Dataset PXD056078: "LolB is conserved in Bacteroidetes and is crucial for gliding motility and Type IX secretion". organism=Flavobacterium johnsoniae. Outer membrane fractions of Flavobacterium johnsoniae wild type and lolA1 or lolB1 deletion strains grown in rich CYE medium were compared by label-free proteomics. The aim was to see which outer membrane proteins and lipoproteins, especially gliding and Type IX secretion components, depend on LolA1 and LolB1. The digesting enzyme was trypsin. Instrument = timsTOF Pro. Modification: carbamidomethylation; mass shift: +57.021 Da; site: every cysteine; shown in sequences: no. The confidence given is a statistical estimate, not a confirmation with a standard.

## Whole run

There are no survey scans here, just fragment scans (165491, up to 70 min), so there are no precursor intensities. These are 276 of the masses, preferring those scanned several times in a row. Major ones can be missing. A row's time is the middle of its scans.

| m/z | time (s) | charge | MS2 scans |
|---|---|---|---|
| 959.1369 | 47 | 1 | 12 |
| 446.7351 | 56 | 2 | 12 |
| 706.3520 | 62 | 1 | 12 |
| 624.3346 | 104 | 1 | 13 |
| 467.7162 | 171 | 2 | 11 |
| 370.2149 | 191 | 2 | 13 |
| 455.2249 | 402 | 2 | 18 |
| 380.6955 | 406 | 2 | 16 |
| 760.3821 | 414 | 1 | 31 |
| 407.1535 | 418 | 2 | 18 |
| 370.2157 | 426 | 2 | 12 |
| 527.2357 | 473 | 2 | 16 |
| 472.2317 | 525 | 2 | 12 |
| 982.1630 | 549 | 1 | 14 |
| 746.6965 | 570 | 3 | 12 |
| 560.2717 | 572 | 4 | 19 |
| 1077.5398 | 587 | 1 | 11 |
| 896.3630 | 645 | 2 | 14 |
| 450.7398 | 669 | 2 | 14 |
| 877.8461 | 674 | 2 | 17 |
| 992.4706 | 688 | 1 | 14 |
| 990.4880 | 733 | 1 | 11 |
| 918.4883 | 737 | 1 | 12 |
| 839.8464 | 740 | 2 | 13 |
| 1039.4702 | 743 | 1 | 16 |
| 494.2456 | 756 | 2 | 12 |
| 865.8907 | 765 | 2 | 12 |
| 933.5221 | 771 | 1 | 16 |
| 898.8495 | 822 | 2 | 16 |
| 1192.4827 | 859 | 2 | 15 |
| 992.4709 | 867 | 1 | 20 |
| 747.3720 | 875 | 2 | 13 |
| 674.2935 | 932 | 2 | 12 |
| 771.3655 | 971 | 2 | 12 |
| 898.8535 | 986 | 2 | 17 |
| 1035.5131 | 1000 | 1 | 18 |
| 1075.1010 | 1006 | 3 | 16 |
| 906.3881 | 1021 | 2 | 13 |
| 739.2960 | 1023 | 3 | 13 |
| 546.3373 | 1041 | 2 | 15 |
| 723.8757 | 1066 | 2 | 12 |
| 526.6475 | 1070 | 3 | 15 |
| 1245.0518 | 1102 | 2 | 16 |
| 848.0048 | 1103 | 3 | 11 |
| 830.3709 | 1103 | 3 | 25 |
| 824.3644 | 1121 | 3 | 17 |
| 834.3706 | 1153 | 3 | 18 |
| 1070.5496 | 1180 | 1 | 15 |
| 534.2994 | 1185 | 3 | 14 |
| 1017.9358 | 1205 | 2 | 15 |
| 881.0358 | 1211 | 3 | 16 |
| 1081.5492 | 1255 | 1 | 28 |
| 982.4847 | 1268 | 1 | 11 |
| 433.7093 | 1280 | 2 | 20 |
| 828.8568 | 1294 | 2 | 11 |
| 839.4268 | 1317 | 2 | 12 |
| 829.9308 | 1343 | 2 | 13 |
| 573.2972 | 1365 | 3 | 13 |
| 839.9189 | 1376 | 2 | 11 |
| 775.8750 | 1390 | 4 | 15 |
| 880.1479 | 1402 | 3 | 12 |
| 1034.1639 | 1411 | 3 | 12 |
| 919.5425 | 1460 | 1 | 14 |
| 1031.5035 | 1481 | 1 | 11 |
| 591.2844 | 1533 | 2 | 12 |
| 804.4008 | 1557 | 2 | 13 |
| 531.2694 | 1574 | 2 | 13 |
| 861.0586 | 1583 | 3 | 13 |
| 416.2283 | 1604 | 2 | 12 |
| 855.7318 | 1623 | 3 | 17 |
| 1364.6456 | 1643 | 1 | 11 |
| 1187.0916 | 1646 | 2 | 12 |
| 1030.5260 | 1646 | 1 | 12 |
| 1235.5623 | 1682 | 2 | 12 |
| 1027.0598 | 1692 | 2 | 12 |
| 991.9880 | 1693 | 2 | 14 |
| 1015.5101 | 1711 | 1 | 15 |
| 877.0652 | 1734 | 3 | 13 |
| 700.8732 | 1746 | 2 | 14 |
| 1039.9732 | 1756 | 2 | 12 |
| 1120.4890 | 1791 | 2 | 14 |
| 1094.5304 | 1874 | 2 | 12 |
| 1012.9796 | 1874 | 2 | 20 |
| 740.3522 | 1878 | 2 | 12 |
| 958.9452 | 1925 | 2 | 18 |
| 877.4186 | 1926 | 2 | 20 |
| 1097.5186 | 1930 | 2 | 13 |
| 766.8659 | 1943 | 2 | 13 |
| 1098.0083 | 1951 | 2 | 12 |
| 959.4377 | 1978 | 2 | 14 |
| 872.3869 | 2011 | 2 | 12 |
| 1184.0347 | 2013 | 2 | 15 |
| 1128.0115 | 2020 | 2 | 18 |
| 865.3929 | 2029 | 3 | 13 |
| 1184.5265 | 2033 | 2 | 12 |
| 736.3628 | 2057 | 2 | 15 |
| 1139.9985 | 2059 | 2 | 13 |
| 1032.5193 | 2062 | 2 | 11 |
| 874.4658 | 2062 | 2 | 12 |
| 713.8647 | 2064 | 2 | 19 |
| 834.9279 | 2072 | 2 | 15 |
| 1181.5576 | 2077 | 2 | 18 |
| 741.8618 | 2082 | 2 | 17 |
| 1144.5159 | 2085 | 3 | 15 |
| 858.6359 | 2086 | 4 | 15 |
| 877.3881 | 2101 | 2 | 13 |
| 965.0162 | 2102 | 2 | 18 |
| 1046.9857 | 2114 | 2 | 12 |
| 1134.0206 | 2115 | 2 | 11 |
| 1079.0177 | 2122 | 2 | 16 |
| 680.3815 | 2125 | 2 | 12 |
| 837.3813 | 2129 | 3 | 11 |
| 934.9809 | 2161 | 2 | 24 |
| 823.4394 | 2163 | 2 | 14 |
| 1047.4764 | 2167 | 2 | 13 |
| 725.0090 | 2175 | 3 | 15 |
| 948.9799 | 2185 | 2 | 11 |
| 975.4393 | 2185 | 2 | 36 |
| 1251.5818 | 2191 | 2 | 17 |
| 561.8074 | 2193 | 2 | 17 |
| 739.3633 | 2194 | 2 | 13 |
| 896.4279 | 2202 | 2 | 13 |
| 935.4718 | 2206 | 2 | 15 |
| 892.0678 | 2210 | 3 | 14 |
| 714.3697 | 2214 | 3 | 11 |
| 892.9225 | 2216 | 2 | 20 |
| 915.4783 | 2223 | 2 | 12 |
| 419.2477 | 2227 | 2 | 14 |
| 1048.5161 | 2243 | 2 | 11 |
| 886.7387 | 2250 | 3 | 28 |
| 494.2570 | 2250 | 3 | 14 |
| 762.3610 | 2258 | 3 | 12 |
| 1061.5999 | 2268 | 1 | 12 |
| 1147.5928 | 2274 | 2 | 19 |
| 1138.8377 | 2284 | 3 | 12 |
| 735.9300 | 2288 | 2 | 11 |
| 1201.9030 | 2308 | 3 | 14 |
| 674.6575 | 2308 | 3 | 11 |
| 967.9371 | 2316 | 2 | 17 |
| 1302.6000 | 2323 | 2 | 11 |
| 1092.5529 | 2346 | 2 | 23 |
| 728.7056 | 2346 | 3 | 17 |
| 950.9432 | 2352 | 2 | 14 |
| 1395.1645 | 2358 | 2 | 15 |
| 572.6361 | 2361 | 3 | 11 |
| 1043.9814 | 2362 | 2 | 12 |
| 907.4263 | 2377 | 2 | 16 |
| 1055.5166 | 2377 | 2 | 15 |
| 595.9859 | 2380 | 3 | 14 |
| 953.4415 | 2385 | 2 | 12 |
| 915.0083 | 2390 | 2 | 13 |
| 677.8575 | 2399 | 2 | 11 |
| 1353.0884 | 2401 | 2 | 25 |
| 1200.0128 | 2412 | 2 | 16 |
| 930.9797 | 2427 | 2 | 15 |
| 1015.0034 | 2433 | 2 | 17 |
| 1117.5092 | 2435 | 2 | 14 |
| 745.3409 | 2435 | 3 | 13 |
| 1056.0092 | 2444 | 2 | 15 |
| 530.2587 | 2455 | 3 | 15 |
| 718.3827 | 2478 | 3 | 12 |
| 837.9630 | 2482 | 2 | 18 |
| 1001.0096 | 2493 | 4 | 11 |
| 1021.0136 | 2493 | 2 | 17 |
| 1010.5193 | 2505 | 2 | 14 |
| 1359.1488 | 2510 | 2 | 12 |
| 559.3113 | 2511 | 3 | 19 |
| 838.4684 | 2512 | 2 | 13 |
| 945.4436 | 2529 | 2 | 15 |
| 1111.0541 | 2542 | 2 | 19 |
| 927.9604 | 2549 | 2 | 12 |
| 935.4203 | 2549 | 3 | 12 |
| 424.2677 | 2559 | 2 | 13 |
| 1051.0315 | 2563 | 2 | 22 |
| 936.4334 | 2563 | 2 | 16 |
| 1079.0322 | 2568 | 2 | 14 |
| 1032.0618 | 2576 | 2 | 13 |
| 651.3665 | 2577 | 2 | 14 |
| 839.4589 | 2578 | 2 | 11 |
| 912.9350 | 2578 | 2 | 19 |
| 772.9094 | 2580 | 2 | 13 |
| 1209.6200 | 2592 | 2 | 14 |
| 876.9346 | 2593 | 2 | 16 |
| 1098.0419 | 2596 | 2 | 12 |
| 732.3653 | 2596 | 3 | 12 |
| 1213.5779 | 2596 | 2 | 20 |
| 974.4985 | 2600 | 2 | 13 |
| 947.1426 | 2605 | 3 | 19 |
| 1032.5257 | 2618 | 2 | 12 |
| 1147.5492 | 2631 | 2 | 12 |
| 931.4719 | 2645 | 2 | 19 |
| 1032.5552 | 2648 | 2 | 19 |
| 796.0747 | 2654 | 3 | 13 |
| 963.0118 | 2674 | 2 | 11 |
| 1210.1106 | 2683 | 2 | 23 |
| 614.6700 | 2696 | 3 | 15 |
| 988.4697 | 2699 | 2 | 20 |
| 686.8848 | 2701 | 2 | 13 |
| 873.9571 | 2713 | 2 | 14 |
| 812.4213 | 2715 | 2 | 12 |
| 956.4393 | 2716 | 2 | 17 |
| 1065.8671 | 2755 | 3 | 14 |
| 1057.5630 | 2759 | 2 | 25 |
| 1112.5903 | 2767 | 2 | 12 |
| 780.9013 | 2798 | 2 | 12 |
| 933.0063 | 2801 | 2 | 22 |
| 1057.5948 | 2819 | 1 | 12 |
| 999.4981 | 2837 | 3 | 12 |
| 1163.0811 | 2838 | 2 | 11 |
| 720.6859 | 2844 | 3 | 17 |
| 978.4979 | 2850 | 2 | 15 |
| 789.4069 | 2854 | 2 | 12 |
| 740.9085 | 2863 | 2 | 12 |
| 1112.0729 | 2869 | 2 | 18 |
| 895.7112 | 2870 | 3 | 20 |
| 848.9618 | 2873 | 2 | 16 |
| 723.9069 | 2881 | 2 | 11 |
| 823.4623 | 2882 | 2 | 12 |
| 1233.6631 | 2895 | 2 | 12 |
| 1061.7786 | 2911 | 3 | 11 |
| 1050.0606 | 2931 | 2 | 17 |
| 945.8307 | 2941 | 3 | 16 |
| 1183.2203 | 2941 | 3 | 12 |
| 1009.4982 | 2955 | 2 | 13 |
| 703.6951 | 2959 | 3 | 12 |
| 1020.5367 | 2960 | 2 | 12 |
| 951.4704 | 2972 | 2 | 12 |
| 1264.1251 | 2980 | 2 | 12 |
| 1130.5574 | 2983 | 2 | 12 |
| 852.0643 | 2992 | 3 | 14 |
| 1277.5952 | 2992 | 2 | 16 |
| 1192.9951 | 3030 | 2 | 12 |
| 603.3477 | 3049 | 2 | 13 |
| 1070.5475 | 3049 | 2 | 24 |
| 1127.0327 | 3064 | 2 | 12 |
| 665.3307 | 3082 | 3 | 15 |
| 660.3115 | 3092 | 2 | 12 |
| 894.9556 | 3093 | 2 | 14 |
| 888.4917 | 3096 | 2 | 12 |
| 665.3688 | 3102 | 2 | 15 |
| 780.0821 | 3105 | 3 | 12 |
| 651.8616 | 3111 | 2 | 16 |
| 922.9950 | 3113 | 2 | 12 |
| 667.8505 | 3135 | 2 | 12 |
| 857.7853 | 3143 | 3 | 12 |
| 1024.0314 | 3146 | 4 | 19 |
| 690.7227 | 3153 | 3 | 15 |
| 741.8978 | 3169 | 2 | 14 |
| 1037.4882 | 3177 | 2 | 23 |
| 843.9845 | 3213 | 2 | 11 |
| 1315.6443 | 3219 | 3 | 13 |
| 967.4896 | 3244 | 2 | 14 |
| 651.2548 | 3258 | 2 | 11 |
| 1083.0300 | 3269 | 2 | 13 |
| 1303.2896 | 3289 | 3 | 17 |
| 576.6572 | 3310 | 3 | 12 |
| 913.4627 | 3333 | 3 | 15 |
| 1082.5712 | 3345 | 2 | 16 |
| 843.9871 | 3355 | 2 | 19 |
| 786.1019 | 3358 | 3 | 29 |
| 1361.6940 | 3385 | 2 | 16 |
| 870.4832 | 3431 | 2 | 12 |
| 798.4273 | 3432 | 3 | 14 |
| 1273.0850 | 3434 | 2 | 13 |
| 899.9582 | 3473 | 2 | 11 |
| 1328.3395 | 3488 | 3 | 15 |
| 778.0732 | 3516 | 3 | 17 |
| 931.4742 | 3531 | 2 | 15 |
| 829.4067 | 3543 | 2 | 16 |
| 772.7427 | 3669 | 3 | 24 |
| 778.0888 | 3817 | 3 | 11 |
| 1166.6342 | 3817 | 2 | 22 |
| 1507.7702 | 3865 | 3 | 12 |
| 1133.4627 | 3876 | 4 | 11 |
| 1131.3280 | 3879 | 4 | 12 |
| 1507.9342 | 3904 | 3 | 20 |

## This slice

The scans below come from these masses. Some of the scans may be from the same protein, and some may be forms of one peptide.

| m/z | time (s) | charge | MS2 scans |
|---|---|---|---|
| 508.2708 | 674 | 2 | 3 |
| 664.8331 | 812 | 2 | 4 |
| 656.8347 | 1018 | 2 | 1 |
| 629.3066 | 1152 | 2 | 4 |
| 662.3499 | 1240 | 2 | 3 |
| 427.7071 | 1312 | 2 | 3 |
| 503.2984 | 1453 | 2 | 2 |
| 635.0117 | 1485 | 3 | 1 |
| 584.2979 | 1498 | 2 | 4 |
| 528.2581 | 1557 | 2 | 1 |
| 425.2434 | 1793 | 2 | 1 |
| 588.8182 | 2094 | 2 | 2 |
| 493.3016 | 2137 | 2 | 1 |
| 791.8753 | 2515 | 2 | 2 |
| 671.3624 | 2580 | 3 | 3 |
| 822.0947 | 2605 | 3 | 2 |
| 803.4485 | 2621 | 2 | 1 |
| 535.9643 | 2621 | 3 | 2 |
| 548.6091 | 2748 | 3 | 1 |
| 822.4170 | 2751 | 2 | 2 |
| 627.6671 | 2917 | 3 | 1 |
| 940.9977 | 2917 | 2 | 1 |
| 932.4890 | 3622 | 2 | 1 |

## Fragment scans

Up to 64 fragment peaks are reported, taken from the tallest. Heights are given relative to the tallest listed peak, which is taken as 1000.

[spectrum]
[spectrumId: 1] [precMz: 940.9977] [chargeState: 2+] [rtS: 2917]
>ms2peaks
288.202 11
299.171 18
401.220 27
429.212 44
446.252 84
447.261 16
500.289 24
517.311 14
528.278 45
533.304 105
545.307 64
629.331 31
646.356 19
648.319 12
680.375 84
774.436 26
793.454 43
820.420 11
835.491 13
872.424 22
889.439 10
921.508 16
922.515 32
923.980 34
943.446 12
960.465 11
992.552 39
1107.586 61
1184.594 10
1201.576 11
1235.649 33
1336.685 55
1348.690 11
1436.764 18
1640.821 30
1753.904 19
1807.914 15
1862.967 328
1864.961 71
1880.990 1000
Interpreted peaks: 288.202 is y2; 299.171 is b3; 429.212 is b4-NH3; 517.311 is a5; 528.278 is b5-NH3; 533.304 is y5; 545.307 is b5; 629.331 is b6-NH3; 646.356 is b6; 680.375 is y6; 793.454 is y7; 820.420 is y15²⁺; 872.424 is b8-NH3; 889.439 is b8; 921.508 is y8; 943.446 is b9-NH3; 960.465 is b9; 992.552 is y9; 1107.586 is y10; 1184.594 is b11-NH3; 1235.649 is y11; 1336.685 is y12; 1348.690 is b12; 1880.990 is p
Candidate sequences:
#1 QLGFVTQDAQLFSGTIR [99%]
From: ATP-binding cassette, subfamily B (SAMN05444388_11398, A0A1M5UCF9)

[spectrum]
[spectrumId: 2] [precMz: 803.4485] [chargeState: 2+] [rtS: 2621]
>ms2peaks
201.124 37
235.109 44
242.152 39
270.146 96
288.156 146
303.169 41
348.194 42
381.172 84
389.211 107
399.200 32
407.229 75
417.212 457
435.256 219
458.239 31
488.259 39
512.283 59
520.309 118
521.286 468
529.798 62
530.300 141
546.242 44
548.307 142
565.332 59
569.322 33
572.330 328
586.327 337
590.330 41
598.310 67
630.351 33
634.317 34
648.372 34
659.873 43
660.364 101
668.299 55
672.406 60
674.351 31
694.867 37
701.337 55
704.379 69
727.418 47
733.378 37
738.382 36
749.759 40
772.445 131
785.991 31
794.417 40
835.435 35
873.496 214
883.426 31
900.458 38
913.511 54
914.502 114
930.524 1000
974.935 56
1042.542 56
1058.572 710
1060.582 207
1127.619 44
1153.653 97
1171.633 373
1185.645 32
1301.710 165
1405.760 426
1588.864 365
Interpreted peaks: 201.124 is b2; 235.109 is int(SF); 242.152 is int(IQ); 270.146 is b3-H2O; 288.156 is b3; 348.194 is int(LSF); 417.212 is b4-H2O; 521.286 is y9-NH3²⁺; 529.798 is y9²⁺; 530.300 is b5-H2O; 548.307 is b5; 572.330 is y4; 586.327 is y10²⁺; 659.873 is y11²⁺; 694.867 is y12-NH3²⁺; 733.378 is b7; 772.445 is y6; 873.496 is y7; 930.524 is y8; 1058.572 is y9; 1153.653 is y10-H2O; 1171.633 is b11; 1301.710 is y11-NH3; 1405.760 is y12
Candidate sequences:
#1 SLSFIQGTTVHFLR [99%]
From: ATP-binding cassette, subfamily B (SAMN05444388_11398, A0A1M5UCF9)

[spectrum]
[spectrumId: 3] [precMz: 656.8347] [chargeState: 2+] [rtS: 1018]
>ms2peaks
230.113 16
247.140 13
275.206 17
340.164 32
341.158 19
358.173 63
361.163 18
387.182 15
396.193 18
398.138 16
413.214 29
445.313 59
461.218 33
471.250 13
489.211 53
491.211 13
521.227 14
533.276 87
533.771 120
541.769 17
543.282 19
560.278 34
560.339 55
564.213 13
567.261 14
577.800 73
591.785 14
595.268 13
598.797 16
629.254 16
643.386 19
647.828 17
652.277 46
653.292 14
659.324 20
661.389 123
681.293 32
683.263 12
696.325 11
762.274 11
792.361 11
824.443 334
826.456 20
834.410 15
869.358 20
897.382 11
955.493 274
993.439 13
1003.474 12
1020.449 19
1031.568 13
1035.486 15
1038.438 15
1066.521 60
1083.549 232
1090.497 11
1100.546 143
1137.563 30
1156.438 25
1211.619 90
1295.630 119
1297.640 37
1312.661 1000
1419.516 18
Interpreted peaks: 230.113 is b3; 275.206 is y2; 340.164 is b4-H2O; 358.173 is b4; 445.313 is y4; 461.218 is a5; 489.211 is b5; 533.276 is y9-H2O²⁺; 533.771 is y9-NH3²⁺; 560.339 is y5; 577.800 is y10²⁺; 643.386 is y6-H2O; 647.828 is p-H2O²⁺; 652.277 is b6; 661.389 is y6; 824.443 is y7; 955.493 is y8; 1020.449 is b10-H2O; 1038.438 is b10; 1066.521 is y9-NH3; 1083.549 is y9; 1137.563 is y10-NH3; 1211.619 is y11; 1312.661 is p
Candidate sequences:
#1 TGAQMYTDGIKK [99%]
From: ATP-binding cassette, subfamily B (SAMN05444388_11398, A0A1M5UCF9)

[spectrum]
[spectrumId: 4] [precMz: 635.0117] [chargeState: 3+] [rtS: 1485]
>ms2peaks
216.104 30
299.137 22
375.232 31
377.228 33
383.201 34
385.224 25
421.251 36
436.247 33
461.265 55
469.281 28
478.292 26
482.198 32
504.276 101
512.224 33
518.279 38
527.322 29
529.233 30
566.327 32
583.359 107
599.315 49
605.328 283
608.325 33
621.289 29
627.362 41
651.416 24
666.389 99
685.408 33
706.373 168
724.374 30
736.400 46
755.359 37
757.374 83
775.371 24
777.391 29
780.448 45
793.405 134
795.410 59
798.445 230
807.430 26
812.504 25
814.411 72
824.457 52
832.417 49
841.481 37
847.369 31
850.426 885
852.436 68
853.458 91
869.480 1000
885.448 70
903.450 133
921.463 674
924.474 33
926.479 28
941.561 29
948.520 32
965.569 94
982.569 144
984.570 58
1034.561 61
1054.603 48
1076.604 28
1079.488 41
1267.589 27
Interpreted peaks: 375.232 is y3; 504.276 is y4; 566.327 is b5-NH3; 583.359 is b5; 605.328 is y5; 666.389 is b6-H2O; 706.373 is y6; 780.448 is b7-H2O; 793.405 is y7; 798.445 is b7; 832.417 is y8-H2O; 850.426 is y8; 869.480 is b8; 903.450 is y9-H2O; 921.463 is y9; 982.569 is b9; 1034.561 is y10
Candidate sequences:
#1 KIVNQTNALAGSTTESLR [99%]
From: ATP-binding cassette, subfamily B (SAMN05444388_11398, A0A1M5UCF9)

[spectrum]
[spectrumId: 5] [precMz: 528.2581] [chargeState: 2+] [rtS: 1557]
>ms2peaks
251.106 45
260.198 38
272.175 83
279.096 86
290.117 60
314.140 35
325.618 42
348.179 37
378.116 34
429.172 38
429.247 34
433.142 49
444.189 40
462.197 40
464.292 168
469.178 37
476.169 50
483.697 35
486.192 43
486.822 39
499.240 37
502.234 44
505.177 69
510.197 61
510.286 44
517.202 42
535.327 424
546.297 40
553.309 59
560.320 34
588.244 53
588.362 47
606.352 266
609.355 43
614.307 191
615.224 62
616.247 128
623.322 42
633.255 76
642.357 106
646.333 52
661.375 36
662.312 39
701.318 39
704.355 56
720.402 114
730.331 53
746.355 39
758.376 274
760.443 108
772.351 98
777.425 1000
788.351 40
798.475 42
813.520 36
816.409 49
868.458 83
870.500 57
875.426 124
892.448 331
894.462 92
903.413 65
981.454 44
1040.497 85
Interpreted peaks: 251.106 is a2; 260.198 is y2; 279.096 is b2; 433.142 is b4-NH3; 464.292 is y4; 535.327 is y5; 606.352 is y6; 720.402 is y7; 777.425 is y8; 875.426 is y9-NH3; 892.448 is y9
Candidate sequences:
#1 YDGNAAGFIK [99%]
From: ATP-binding cassette, subfamily B (SAMN05444388_11398, A0A1M5UCF9)

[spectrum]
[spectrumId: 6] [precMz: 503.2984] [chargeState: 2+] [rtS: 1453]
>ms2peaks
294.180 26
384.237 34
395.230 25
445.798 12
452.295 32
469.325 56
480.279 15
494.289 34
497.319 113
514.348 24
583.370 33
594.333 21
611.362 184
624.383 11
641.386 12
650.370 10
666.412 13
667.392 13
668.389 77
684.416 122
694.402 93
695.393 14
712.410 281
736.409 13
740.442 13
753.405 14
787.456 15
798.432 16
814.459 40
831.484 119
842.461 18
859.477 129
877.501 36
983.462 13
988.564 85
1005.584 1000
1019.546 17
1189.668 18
Interpreted peaks: 294.180 is y2; 384.237 is b3; 395.230 is y3; 469.325 is a4; 494.289 is p-H2O²⁺; 497.319 is b4; 583.370 is a5; 594.333 is b5-NH3; 611.362 is b5; 684.416 is a6; 694.402 is b6-H2O; 695.393 is b6-NH3; 712.410 is b6; 736.409 is y6; 831.484 is y7-H2O; 842.461 is b7-NH3; 859.477 is b7; 1005.584 is p
Candidate sequences:
#1 RLNLNTFK [99%]
From: ATP-binding cassette, subfamily B (SAMN05444388_11398, A0A1M5UCF9)

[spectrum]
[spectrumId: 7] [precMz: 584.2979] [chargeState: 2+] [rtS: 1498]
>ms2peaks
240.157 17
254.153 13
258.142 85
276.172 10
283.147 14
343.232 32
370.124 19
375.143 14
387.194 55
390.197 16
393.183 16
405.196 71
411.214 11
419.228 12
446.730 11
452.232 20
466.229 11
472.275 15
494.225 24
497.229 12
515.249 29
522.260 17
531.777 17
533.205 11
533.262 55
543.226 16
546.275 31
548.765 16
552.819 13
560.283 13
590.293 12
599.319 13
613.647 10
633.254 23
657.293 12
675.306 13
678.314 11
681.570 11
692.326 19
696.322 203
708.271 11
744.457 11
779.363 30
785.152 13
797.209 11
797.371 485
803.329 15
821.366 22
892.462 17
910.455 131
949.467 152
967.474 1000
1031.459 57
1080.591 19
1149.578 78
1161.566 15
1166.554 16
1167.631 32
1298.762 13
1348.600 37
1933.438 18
Interpreted peaks: 258.142 is b3; 387.194 is y3-H2O; 405.196 is y3; 446.730 is y7-H2O²⁺; 472.275 is b5; 515.249 is y4-H2O; 531.777 is y9-H2O²⁺; 533.262 is y4; 678.314 is y5-H2O; 696.322 is y5; 779.363 is y6-H2O; 797.371 is y6; 910.455 is y7; 949.467 is y8-H2O; 967.474 is y8
Candidate sequences:
#1 SLGLTYQEEK [99%]
From: ATP-binding cassette, subfamily B (SAMN05444388_11398, A0A1M5UCF9)

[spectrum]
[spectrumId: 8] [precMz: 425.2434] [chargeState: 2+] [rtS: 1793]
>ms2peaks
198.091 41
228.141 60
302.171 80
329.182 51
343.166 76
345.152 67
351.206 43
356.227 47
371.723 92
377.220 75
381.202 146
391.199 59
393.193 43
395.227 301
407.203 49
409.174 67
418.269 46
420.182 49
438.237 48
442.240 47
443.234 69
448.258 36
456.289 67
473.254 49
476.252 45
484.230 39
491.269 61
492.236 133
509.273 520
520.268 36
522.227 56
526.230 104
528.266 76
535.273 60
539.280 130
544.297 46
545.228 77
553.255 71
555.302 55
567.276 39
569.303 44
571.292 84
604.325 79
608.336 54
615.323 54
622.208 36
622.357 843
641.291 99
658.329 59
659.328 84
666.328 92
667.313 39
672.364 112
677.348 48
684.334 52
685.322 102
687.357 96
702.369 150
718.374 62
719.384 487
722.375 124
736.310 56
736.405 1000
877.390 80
Interpreted peaks: 329.182 is int(LNT); 377.220 is y3-H2O; 395.227 is y3; 438.237 is b4-NH3; 476.252 is int(LNTF); 491.269 is y4-H2O; 492.236 is y4-NH3; 509.273 is y4; 539.280 is b5-NH3; 622.357 is y5; 718.374 is y6-H2O; 719.384 is y6-NH3; 736.405 is y6
Candidate sequences:
#1 LNLNTFK [70%]
From: ATP-binding cassette, subfamily B (SAMN05444388_11398, A0A1M5UCF9), if the peptide is right

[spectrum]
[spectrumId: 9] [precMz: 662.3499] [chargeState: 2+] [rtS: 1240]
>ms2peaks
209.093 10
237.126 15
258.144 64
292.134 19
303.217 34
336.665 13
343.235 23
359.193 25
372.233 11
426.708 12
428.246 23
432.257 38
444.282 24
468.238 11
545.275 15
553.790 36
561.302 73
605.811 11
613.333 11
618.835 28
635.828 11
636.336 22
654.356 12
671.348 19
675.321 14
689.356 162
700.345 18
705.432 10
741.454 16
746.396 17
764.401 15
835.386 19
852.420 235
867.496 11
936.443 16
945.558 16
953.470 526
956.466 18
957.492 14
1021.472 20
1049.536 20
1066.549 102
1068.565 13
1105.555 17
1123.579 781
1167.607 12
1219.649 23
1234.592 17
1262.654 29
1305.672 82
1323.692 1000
Against scan 7, this peptide measures about 156.10 Da heavier. Recurring here: that scan's b3. Moved by the same mass: that scan's y3 to 561.302 (y4 here), y4 to 689.356 (y5 here), y5 to 852.420 (y6 here), y6 to 953.470 (y7 here), y7 to 1066.549 (y8 here).
Interpreted peaks: 258.144 is b3; 303.217 is y2; 336.665 is y5-NH3²⁺; 426.708 is y6²⁺; 432.257 is y3; 468.238 is y7-H2O²⁺; 561.302 is y4; 618.835 is y10²⁺; 671.348 is y5-H2O; 689.356 is y5; 835.386 is y6-NH3; 852.420 is y6; 936.443 is y7-NH3; 953.470 is y7; 1021.472 is b9; 1049.536 is y8-NH3; 1066.549 is y8; 1105.555 is y9-H2O; 1123.579 is y9; 1219.649 is y10-NH3; 1323.692 is p
Candidate sequences:
#1 SLGLTYQEEKR [99%]
From: ATP-binding cassette, subfamily B (SAMN05444388_11398, A0A1M5UCF9)

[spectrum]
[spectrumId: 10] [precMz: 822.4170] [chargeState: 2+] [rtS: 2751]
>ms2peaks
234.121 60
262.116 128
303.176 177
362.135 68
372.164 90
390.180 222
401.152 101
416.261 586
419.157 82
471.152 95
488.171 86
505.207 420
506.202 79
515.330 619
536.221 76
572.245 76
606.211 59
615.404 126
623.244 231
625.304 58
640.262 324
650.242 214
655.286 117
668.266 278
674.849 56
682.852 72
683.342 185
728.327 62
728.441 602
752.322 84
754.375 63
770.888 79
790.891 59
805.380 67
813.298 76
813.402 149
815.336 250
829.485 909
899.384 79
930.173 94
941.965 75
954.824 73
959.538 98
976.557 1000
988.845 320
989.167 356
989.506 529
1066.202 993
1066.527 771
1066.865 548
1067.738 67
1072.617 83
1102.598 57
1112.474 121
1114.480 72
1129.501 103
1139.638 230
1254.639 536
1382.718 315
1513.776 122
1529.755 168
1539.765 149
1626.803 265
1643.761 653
Interpreted peaks: 234.121 is a2; 262.116 is b2; 303.176 is y2; 372.164 is b3-H2O; 390.180 is b3; 416.261 is y3; 488.171 is b4-NH3; 505.207 is b4; 515.330 is y4; 668.266 is b5; 682.852 is y11-H2O²⁺; 683.342 is y11-NH3²⁺; 728.441 is y6; 813.402 is p-H2O²⁺; 815.336 is b6; 829.485 is y7; 959.538 is y8-NH3; 976.557 is y8; 1112.474 is b9-NH3; 1129.501 is b9; 1139.638 is y9; 1254.639 is y10; 1382.718 is y11; 1529.755 is y12
Candidate sequences:
#1 NFQDYFTNVVIQR [99%]
From: ATP-binding cassette, subfamily B (SAMN05444388_11398, A0A1M5UCF9)

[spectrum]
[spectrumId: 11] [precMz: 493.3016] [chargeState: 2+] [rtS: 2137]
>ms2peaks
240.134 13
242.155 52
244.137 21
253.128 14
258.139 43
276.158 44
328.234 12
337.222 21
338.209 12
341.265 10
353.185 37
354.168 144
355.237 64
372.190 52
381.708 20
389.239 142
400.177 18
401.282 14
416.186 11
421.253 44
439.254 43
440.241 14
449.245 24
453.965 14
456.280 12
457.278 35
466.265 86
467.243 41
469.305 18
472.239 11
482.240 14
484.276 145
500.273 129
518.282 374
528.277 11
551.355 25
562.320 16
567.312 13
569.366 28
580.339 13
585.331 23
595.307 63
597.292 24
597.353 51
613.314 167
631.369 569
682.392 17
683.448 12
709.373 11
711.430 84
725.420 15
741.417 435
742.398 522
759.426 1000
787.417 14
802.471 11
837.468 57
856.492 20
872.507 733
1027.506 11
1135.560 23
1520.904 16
Interpreted peaks: 276.158 is y2; 337.222 is b3-H2O; 338.209 is b3-NH3; 355.237 is b3; 389.239 is y3; 484.276 is int(LQLE); 500.273 is y4-H2O; 518.282 is y4; 569.366 is a5; 580.339 is b5-NH3; 597.353 is b5; 631.369 is y5; 741.417 is y6-H2O; 742.398 is y6-NH3; 759.426 is y6; 872.507 is y7
Candidate sequences:
#1 ILQLELEK [99%]
From: ATP-binding cassette, subfamily B (SAMN05444388_11398, A0A1M5UCF9)

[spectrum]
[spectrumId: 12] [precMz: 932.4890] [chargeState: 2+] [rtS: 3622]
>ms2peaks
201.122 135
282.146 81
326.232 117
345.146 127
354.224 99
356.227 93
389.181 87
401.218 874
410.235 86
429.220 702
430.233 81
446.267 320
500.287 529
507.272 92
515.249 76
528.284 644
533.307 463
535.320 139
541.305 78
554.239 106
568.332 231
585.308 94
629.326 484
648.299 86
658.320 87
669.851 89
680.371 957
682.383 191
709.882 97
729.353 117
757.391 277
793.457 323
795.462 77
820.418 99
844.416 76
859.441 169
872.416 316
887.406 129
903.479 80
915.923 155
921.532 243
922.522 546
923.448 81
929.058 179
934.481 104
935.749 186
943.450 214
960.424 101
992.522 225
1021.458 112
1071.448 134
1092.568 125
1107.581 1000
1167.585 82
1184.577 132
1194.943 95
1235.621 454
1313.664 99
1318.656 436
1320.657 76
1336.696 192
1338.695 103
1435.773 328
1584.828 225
Against scan 1, the neutral mass is about 17.02 Da lighter. Recurring here: scan 1's y5, y6, y7, y10, y12 and y15²⁺. Moved by the same mass: that scan's b3 to 282.146, b5 to 528.284, b6 to 629.326, b8 to 872.416, b9 to 943.450.
Interpreted peaks: 201.122 is int(VT); 282.146 is b3; 401.218 is a4; 429.220 is b4; 446.267 is y4; 500.287 is a5; 528.284 is b5; 533.307 is y5; 629.326 is b6; 680.371 is y6; 757.391 is b7; 793.457 is y7; 820.418 is y15²⁺; 844.416 is a8; 872.416 is b8; 921.532 is y8; 943.450 is b9; 1107.581 is y10; 1167.585 is b11-NH3; 1184.577 is b11; 1235.621 is y11; 1313.664 is b12-H2O; 1318.656 is y12-H2O; 1336.696 is y12; 1435.773 is y13
Candidate sequences:
#1 (pyro)-QLGFVTQDAQLFSGTIR [99%]
From: ATP-binding cassette, subfamily B (SAMN05444388_11398, A0A1M5UCF9)

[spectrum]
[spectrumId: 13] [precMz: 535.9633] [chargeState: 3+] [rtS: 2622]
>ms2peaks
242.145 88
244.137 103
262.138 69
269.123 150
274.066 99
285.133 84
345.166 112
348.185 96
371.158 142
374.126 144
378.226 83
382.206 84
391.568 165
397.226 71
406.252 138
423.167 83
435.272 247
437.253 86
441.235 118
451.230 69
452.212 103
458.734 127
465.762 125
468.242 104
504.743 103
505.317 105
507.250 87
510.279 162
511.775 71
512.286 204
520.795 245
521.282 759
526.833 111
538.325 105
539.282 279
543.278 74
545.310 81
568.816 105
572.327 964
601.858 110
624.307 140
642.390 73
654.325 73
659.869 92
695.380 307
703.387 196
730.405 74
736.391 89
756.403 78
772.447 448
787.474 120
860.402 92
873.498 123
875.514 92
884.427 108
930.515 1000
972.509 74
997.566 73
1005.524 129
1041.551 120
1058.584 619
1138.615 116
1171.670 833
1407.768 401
The same neutral mass as scan 2, at another charge and at about the same time. The peaks in common include that scan's y4, y6, y7, y8, y9 and y11²⁺.
Interpreted peaks: 285.133 is int(HF); 435.272 is y3; 437.253 is y7²⁺; 465.762 is y8²⁺; 520.795 is y9-H2O²⁺; 521.282 is y9-NH3²⁺; 572.327 is y4; 659.869 is y11²⁺; 703.387 is y12²⁺; 772.447 is y6; 873.498 is y7; 930.515 is y8; 1041.551 is y9-NH3; 1058.584 is y9; 1171.670 is y10
Candidate sequences:
#1 SLSFIQGTTVHFLR [99%]
From: ATP-binding cassette, subfamily B (SAMN05444388_11398, A0A1M5UCF9)

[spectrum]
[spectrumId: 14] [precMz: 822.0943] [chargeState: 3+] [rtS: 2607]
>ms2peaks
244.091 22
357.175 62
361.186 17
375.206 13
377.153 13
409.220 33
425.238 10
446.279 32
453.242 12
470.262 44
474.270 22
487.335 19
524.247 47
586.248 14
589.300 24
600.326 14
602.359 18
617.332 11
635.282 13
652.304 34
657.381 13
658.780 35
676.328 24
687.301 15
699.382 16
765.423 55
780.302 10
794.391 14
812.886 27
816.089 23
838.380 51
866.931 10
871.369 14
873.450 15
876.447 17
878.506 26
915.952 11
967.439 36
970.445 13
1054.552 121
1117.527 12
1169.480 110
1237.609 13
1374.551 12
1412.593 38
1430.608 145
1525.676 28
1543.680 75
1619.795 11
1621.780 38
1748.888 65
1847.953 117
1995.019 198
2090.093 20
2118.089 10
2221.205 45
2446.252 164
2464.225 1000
Interpreted peaks: 244.091 is b2; 357.175 is b3; 453.242 is b4-NH3; 470.262 is b4; 487.335 is y4; 602.359 is y5; 617.332 is b5; 699.382 is b6-NH3; 765.423 is y6; 816.089 is p-H2O³⁺; 878.506 is y7; 915.952 is y16-NH3²⁺; 1054.552 is y18²⁺; 1237.609 is y10; 1748.888 is y15; 1847.953 is y16; 1995.019 is y17; 2090.093 is y18-H2O; 2221.205 is y19
Candidate sequences:
#1 ENLLFVKPNATDEDLYDALKR [99%]
From: ATP-binding cassette, subfamily B (SAMN05444388_11398, A0A1M5UCF9)
Likely interfering peptide: VLGGFNSEWQDFSR (2+, m/z 821.39): 409.220 is y3; 474.270 is b5; 524.247 is y4; 652.304 is y5; 838.380 is y6

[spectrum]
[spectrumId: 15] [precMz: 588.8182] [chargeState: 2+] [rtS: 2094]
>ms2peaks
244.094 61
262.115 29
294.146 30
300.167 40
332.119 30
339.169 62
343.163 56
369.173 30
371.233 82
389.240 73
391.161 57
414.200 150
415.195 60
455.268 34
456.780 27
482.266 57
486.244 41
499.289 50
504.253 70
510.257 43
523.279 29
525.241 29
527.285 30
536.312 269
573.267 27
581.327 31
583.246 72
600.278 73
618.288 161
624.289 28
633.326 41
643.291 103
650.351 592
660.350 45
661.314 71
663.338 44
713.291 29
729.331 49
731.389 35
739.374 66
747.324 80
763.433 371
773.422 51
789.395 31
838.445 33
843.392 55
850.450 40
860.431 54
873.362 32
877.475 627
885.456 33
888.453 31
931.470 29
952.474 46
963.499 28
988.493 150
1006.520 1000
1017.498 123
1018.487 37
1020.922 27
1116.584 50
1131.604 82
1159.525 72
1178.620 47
Interpreted peaks: 244.094 is int(EN); 343.163 is int(VEN); 371.233 is y3-H2O; 389.240 is y3; 391.161 is int(NFE); 414.200 is b4; 499.289 is a5; 510.257 is b5-NH3; 527.285 is b5; 536.312 is y4; 624.289 is b6-NH3; 633.326 is y5-NH3; 650.351 is y5; 763.433 is y6; 877.475 is y7; 988.493 is y8-H2O; 1006.520 is y8
Candidate sequences:
#1 AVENINFEIK [99%]
From: ATP-binding cassette, subfamily B (SAMN05444388_11398, A0A1M5UCF9)

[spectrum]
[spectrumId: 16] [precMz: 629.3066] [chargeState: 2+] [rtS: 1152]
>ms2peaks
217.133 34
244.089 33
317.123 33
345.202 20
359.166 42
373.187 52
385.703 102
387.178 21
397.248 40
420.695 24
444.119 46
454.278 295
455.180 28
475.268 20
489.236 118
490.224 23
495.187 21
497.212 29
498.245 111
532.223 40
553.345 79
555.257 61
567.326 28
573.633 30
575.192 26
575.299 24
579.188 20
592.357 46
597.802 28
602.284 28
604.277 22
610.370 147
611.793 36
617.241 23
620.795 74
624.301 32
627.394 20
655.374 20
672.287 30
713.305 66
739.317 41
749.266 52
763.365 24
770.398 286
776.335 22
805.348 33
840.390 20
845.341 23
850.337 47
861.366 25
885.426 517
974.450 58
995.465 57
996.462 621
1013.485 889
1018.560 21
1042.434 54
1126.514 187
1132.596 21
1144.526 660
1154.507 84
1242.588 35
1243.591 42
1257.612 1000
Interpreted peaks: 373.187 is b3; 385.703 is y7²⁺; 454.278 is y4; 498.245 is y9-H2O²⁺; 553.345 is y5; 610.370 is y6; 620.795 is p-NH3²⁺; 770.398 is y7; 861.366 is b8; 885.426 is y8; 974.450 is b9; 995.465 is y9-H2O; 996.462 is y9-NH3; 1013.485 is y9; 1126.514 is y10-H2O; 1144.526 is y10; 1257.612 is p
Candidate sequences:
#1 LMQDCGVGLHK [99%]
From: ATP-binding cassette, subfamily B (SAMN05444388_11398, A0A1M5UCF9)

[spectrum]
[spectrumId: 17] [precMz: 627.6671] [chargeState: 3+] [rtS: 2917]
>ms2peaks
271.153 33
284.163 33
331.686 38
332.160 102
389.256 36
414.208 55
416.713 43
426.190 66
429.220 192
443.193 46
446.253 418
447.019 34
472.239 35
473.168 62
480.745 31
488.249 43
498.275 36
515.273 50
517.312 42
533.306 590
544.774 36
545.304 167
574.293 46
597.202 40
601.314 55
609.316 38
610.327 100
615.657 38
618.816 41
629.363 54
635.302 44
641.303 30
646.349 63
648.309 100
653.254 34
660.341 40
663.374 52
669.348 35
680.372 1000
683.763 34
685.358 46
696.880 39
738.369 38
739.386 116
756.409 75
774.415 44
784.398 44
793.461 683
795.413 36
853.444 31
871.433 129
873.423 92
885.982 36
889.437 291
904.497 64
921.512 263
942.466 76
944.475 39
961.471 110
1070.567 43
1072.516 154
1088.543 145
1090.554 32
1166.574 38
The same neutral mass as scan 1, in a different charge state and at about the same time. Shared peaks include that scan's b5, b6, b8, y5, y6, y7 and y8.
Interpreted peaks: 331.686 is y6-H2O²⁺; 389.256 is y3; 429.220 is b4-NH3; 517.312 is a5; 533.306 is y5; 545.304 is b5; 609.316 is y11-H2O²⁺; 646.349 is b6; 660.341 is y12-NH3²⁺; 680.372 is y6; 756.409 is b7-H2O; 774.415 is b7; 793.461 is y7; 871.433 is b8-H2O; 889.437 is b8; 904.497 is y8-NH3; 921.512 is y8; 942.466 is b9-H2O; 1088.543 is b10; 1090.554 is y10-NH3
Candidate sequences:
#1 QLGFVTQDAQLFSGTIR [99%]
From: ATP-binding cassette, subfamily B (SAMN05444388_11398, A0A1M5UCF9)

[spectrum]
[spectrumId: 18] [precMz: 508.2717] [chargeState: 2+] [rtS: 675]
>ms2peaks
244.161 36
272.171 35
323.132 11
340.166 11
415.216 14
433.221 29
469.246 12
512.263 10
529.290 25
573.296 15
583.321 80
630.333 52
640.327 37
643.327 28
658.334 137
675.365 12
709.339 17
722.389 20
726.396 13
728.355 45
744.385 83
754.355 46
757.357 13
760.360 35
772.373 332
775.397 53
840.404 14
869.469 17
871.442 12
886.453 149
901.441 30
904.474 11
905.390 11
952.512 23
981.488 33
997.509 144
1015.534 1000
Interpreted peaks: 244.161 is y2; 415.216 is b3-H2O; 433.221 is b3; 469.246 is y4-NH3; 512.263 is b4-H2O; 529.290 is int(FRPQ); 583.321 is y5; 630.333 is a5; 640.327 is b5-H2O; 658.334 is b5; 722.389 is y6-NH3; 744.385 is a6; 754.355 is b6-H2O; 772.373 is b6; 869.469 is y7-NH3; 1015.534 is p
Candidate sequences:
#1 EFRPQNPK [90%]
From: ATP-binding cassette, subfamily B (SAMN05444388_11398, A0A1M5UCF9)

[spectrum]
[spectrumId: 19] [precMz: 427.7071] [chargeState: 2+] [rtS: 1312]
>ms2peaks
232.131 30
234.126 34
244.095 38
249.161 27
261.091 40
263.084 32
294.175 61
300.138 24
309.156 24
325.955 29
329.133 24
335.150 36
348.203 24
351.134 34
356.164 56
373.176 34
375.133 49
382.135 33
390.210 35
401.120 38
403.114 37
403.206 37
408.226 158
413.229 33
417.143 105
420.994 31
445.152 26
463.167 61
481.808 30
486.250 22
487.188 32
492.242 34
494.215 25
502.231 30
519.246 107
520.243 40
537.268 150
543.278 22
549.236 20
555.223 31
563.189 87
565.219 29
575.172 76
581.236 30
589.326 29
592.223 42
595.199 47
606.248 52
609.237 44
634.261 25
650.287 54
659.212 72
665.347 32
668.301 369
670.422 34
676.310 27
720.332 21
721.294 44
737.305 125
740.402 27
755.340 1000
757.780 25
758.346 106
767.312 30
Interpreted peaks: 244.095 is int(EN); 261.091 is int(ME); 300.138 is b3-H2O; 375.133 is int(MEN); 408.226 is y3; 519.246 is y4-H2O; 520.243 is y4-NH3; 537.268 is y4; 650.287 is y5-H2O; 668.301 is y5; 755.340 is y6
Candidate sequences:
#1 VSMENFK [99%]
From: ATP-binding cassette, subfamily B (SAMN05444388_11398, A0A1M5UCF9)

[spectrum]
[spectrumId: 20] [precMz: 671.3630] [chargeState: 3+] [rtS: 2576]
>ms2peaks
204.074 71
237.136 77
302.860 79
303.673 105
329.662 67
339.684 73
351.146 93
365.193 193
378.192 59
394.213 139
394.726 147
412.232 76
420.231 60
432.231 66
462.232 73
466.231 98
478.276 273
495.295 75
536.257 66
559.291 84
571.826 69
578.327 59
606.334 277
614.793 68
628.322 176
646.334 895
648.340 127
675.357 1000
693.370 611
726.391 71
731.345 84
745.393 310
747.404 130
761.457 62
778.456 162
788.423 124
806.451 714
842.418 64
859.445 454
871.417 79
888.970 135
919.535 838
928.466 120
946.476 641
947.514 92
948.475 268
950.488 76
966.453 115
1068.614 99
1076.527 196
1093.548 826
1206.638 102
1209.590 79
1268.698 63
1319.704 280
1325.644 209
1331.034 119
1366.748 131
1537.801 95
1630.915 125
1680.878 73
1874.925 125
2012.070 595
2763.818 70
Interpreted peaks: 237.136 is b2; 303.673 is b6²⁺; 365.193 is b4; 394.726 is b8-H2O²⁺; 412.232 is y3; 462.232 is int(LFSN); 478.276 is b5; 559.291 is y4; 606.334 is b6; 628.322 is y5-H2O; 646.334 is y5; 675.357 is b7-H2O; 693.370 is b7; 745.393 is y6; 778.456 is a8; 806.451 is b8; 842.418 is y7-NH3; 859.445 is y7; 919.535 is b9; 928.466 is y8-H2O; 946.476 is y8; 1076.527 is y9-NH3; 1093.548 is y9; 1206.638 is y10; 1319.704 is y11; 1366.748 is b13; 2012.070 is p
Candidate sequences:
#1 HVGAIQSLLFSNVSFQHK [99%]
From: ATP-binding cassette, subfamily B (SAMN05444388_11398, A0A1M5UCF9)

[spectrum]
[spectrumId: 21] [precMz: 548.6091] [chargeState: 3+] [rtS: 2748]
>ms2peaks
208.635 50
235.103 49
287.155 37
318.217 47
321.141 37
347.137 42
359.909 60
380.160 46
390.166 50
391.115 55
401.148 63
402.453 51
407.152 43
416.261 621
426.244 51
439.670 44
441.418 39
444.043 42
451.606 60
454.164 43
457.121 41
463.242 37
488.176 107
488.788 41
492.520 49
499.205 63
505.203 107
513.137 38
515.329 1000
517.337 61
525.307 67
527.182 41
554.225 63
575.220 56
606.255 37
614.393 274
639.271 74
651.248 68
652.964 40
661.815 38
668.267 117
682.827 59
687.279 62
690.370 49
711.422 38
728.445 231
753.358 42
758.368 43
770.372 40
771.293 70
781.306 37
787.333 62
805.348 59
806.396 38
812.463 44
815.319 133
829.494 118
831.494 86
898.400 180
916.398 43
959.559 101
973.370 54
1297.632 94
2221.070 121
Same neutral mass as scan 10, in a different charge state and at about the same time. The peaks in common include scan 10's b4, b5, y3, y4, y6 and y7.
Interpreted peaks: 208.635 is y3²⁺; 416.261 is y3; 488.176 is b4-NH3; 488.788 is y8²⁺; 505.203 is b4; 515.329 is y4; 554.225 is int(FQDY); 614.393 is y5; 651.248 is b5-NH3; 668.267 is b5; 711.422 is y6-NH3; 728.445 is y6; 812.463 is y7-NH3; 829.494 is y7; 916.398 is b7
Candidate sequences:
#1 NFQDYFTNVVIQR [99%]
From: ATP-binding cassette, subfamily B (SAMN05444388_11398, A0A1M5UCF9)

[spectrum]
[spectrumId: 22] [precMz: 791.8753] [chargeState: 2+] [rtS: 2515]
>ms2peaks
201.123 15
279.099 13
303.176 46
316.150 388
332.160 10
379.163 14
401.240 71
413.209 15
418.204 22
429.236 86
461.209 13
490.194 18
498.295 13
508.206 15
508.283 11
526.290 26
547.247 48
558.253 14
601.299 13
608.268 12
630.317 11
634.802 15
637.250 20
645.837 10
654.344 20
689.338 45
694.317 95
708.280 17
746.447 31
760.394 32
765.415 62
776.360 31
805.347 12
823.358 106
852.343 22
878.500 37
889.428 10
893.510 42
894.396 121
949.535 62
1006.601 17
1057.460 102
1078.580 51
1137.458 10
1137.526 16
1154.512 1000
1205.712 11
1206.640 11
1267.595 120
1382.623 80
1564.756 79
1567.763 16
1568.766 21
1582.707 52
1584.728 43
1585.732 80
Interpreted peaks: 201.123 is b2; 303.176 is y2; 316.150 is b3; 332.160 is int(PYA); 401.240 is a4; 418.204 is y3; 429.236 is b4; 498.295 is a5; 526.290 is b5; 547.247 is y4; 608.268 is int(PYAEF); 694.317 is y5; 760.394 is b7; 805.347 is y6-H2O; 823.358 is y6; 889.428 is b8; 894.396 is y7; 1057.460 is y8; 1154.512 is y9; 1267.595 is y10; 1382.623 is y11
Candidate sequences:
#1 SLDLPYAEFEDQR [99%]
From: ATP-binding cassette, subfamily B (SAMN05444388_11398, A0A1M5UCF9)

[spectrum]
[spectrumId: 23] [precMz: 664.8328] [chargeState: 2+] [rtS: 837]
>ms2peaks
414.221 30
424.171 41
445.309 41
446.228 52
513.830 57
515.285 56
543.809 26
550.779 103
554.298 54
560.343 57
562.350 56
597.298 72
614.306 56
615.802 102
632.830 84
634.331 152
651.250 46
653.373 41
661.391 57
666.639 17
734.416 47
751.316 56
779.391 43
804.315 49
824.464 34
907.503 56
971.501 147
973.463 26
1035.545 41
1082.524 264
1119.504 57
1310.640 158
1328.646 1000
Compared with scan 3, this peptide measures about 16.00 Da heavier. Shared peaks include that scan's y4, y5 and y6. Moved by the same mass: scan 3's y8 to 971.501.
Interpreted peaks: 445.309 is y4; 560.343 is y5; 614.306 is y11²⁺; 632.830 is p-CH4SO²⁺; 651.250 is b6-NH3; 661.391 is y6; 751.316 is b7-H2O; 824.464 is y7; 971.501 is y8; 1035.545 is y9-CH4SO; 1082.524 is y9-NH3
Candidate sequences:
#1 TGAQM(ox)YTDGIKK [99%]
From: ATP-binding cassette, subfamily B (SAMN05444388_11398, A0A1M5UCF9)

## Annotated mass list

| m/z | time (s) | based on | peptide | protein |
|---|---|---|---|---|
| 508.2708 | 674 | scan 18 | EFRPQNPK | ATP-binding cassette, subfamily B (A0A1M5UCF9) |
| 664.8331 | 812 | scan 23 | TGAQM(ox)YTDGIKK | ATP-binding cassette, subfamily B (A0A1M5UCF9) |
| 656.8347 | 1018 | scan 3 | TGAQMYTDGIKK | ATP-binding cassette, subfamily B (A0A1M5UCF9) |
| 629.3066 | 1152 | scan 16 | LMQDCGVGLHK | ATP-binding cassette, subfamily B (A0A1M5UCF9) |
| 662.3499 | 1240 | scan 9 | SLGLTYQEEKR | ATP-binding cassette, subfamily B (A0A1M5UCF9) |
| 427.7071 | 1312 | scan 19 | VSMENFK | ATP-binding cassette, subfamily B (A0A1M5UCF9) |
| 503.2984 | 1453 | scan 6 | RLNLNTFK | ATP-binding cassette, subfamily B (A0A1M5UCF9) |
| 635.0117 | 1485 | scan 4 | KIVNQTNALAGSTTESLR | ATP-binding cassette, subfamily B (A0A1M5UCF9) |
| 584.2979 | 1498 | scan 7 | SLGLTYQEEK | ATP-binding cassette, subfamily B (A0A1M5UCF9) |
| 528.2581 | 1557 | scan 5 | YDGNAAGFIK | ATP-binding cassette, subfamily B (A0A1M5UCF9) |
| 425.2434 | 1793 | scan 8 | LNLNTFK (uncertain) | ATP-binding cassette, subfamily B (A0A1M5UCF9), if the peptide is right |
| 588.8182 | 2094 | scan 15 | AVENINFEIK | ATP-binding cassette, subfamily B (A0A1M5UCF9) |
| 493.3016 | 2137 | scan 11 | ILQLELEK | ATP-binding cassette, subfamily B (A0A1M5UCF9) |
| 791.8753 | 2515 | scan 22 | SLDLPYAEFEDQR | ATP-binding cassette, subfamily B (A0A1M5UCF9) |
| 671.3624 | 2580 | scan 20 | HVGAIQSLLFSNVSFQHK | ATP-binding cassette, subfamily B (A0A1M5UCF9) |
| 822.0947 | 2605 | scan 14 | ENLLFVKPNATDEDLYDALKR | ATP-binding cassette, subfamily B (A0A1M5UCF9) |
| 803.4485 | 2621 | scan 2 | SLSFIQGTTVHFLR | ATP-binding cassette, subfamily B (A0A1M5UCF9) |
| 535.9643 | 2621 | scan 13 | SLSFIQGTTVHFLR | ATP-binding cassette, subfamily B (A0A1M5UCF9) |
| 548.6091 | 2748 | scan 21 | NFQDYFTNVVIQR | ATP-binding cassette, subfamily B (A0A1M5UCF9) |
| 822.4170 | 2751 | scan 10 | NFQDYFTNVVIQR | ATP-binding cassette, subfamily B (A0A1M5UCF9) |
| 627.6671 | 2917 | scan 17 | QLGFVTQDAQLFSGTIR | ATP-binding cassette, subfamily B (A0A1M5UCF9) |
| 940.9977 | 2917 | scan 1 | QLGFVTQDAQLFSGTIR | ATP-binding cassette, subfamily B (A0A1M5UCF9) |
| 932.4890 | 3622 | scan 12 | (pyro)-QLGFVTQDAQLFSGTIR | ATP-binding cassette, subfamily B (A0A1M5UCF9) |

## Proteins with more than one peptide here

- Scans 1, 2, 3, 4, 5, 6, 7, 9, 10, 11, 12, 13, 14, 15, 16, 17, 18, 19, 20, 21, 22 and 23: 17 peptides of ATP-binding cassette, subfamily B (SAMN05444388_11398, A0A1M5UCF9). These scans cover residues 39-59, 80-117, 192-209, 216-241, 247-260, 310-316, 324-349, 355-364 and 415-452 of its 581 residues. Scan 8 may belong here too.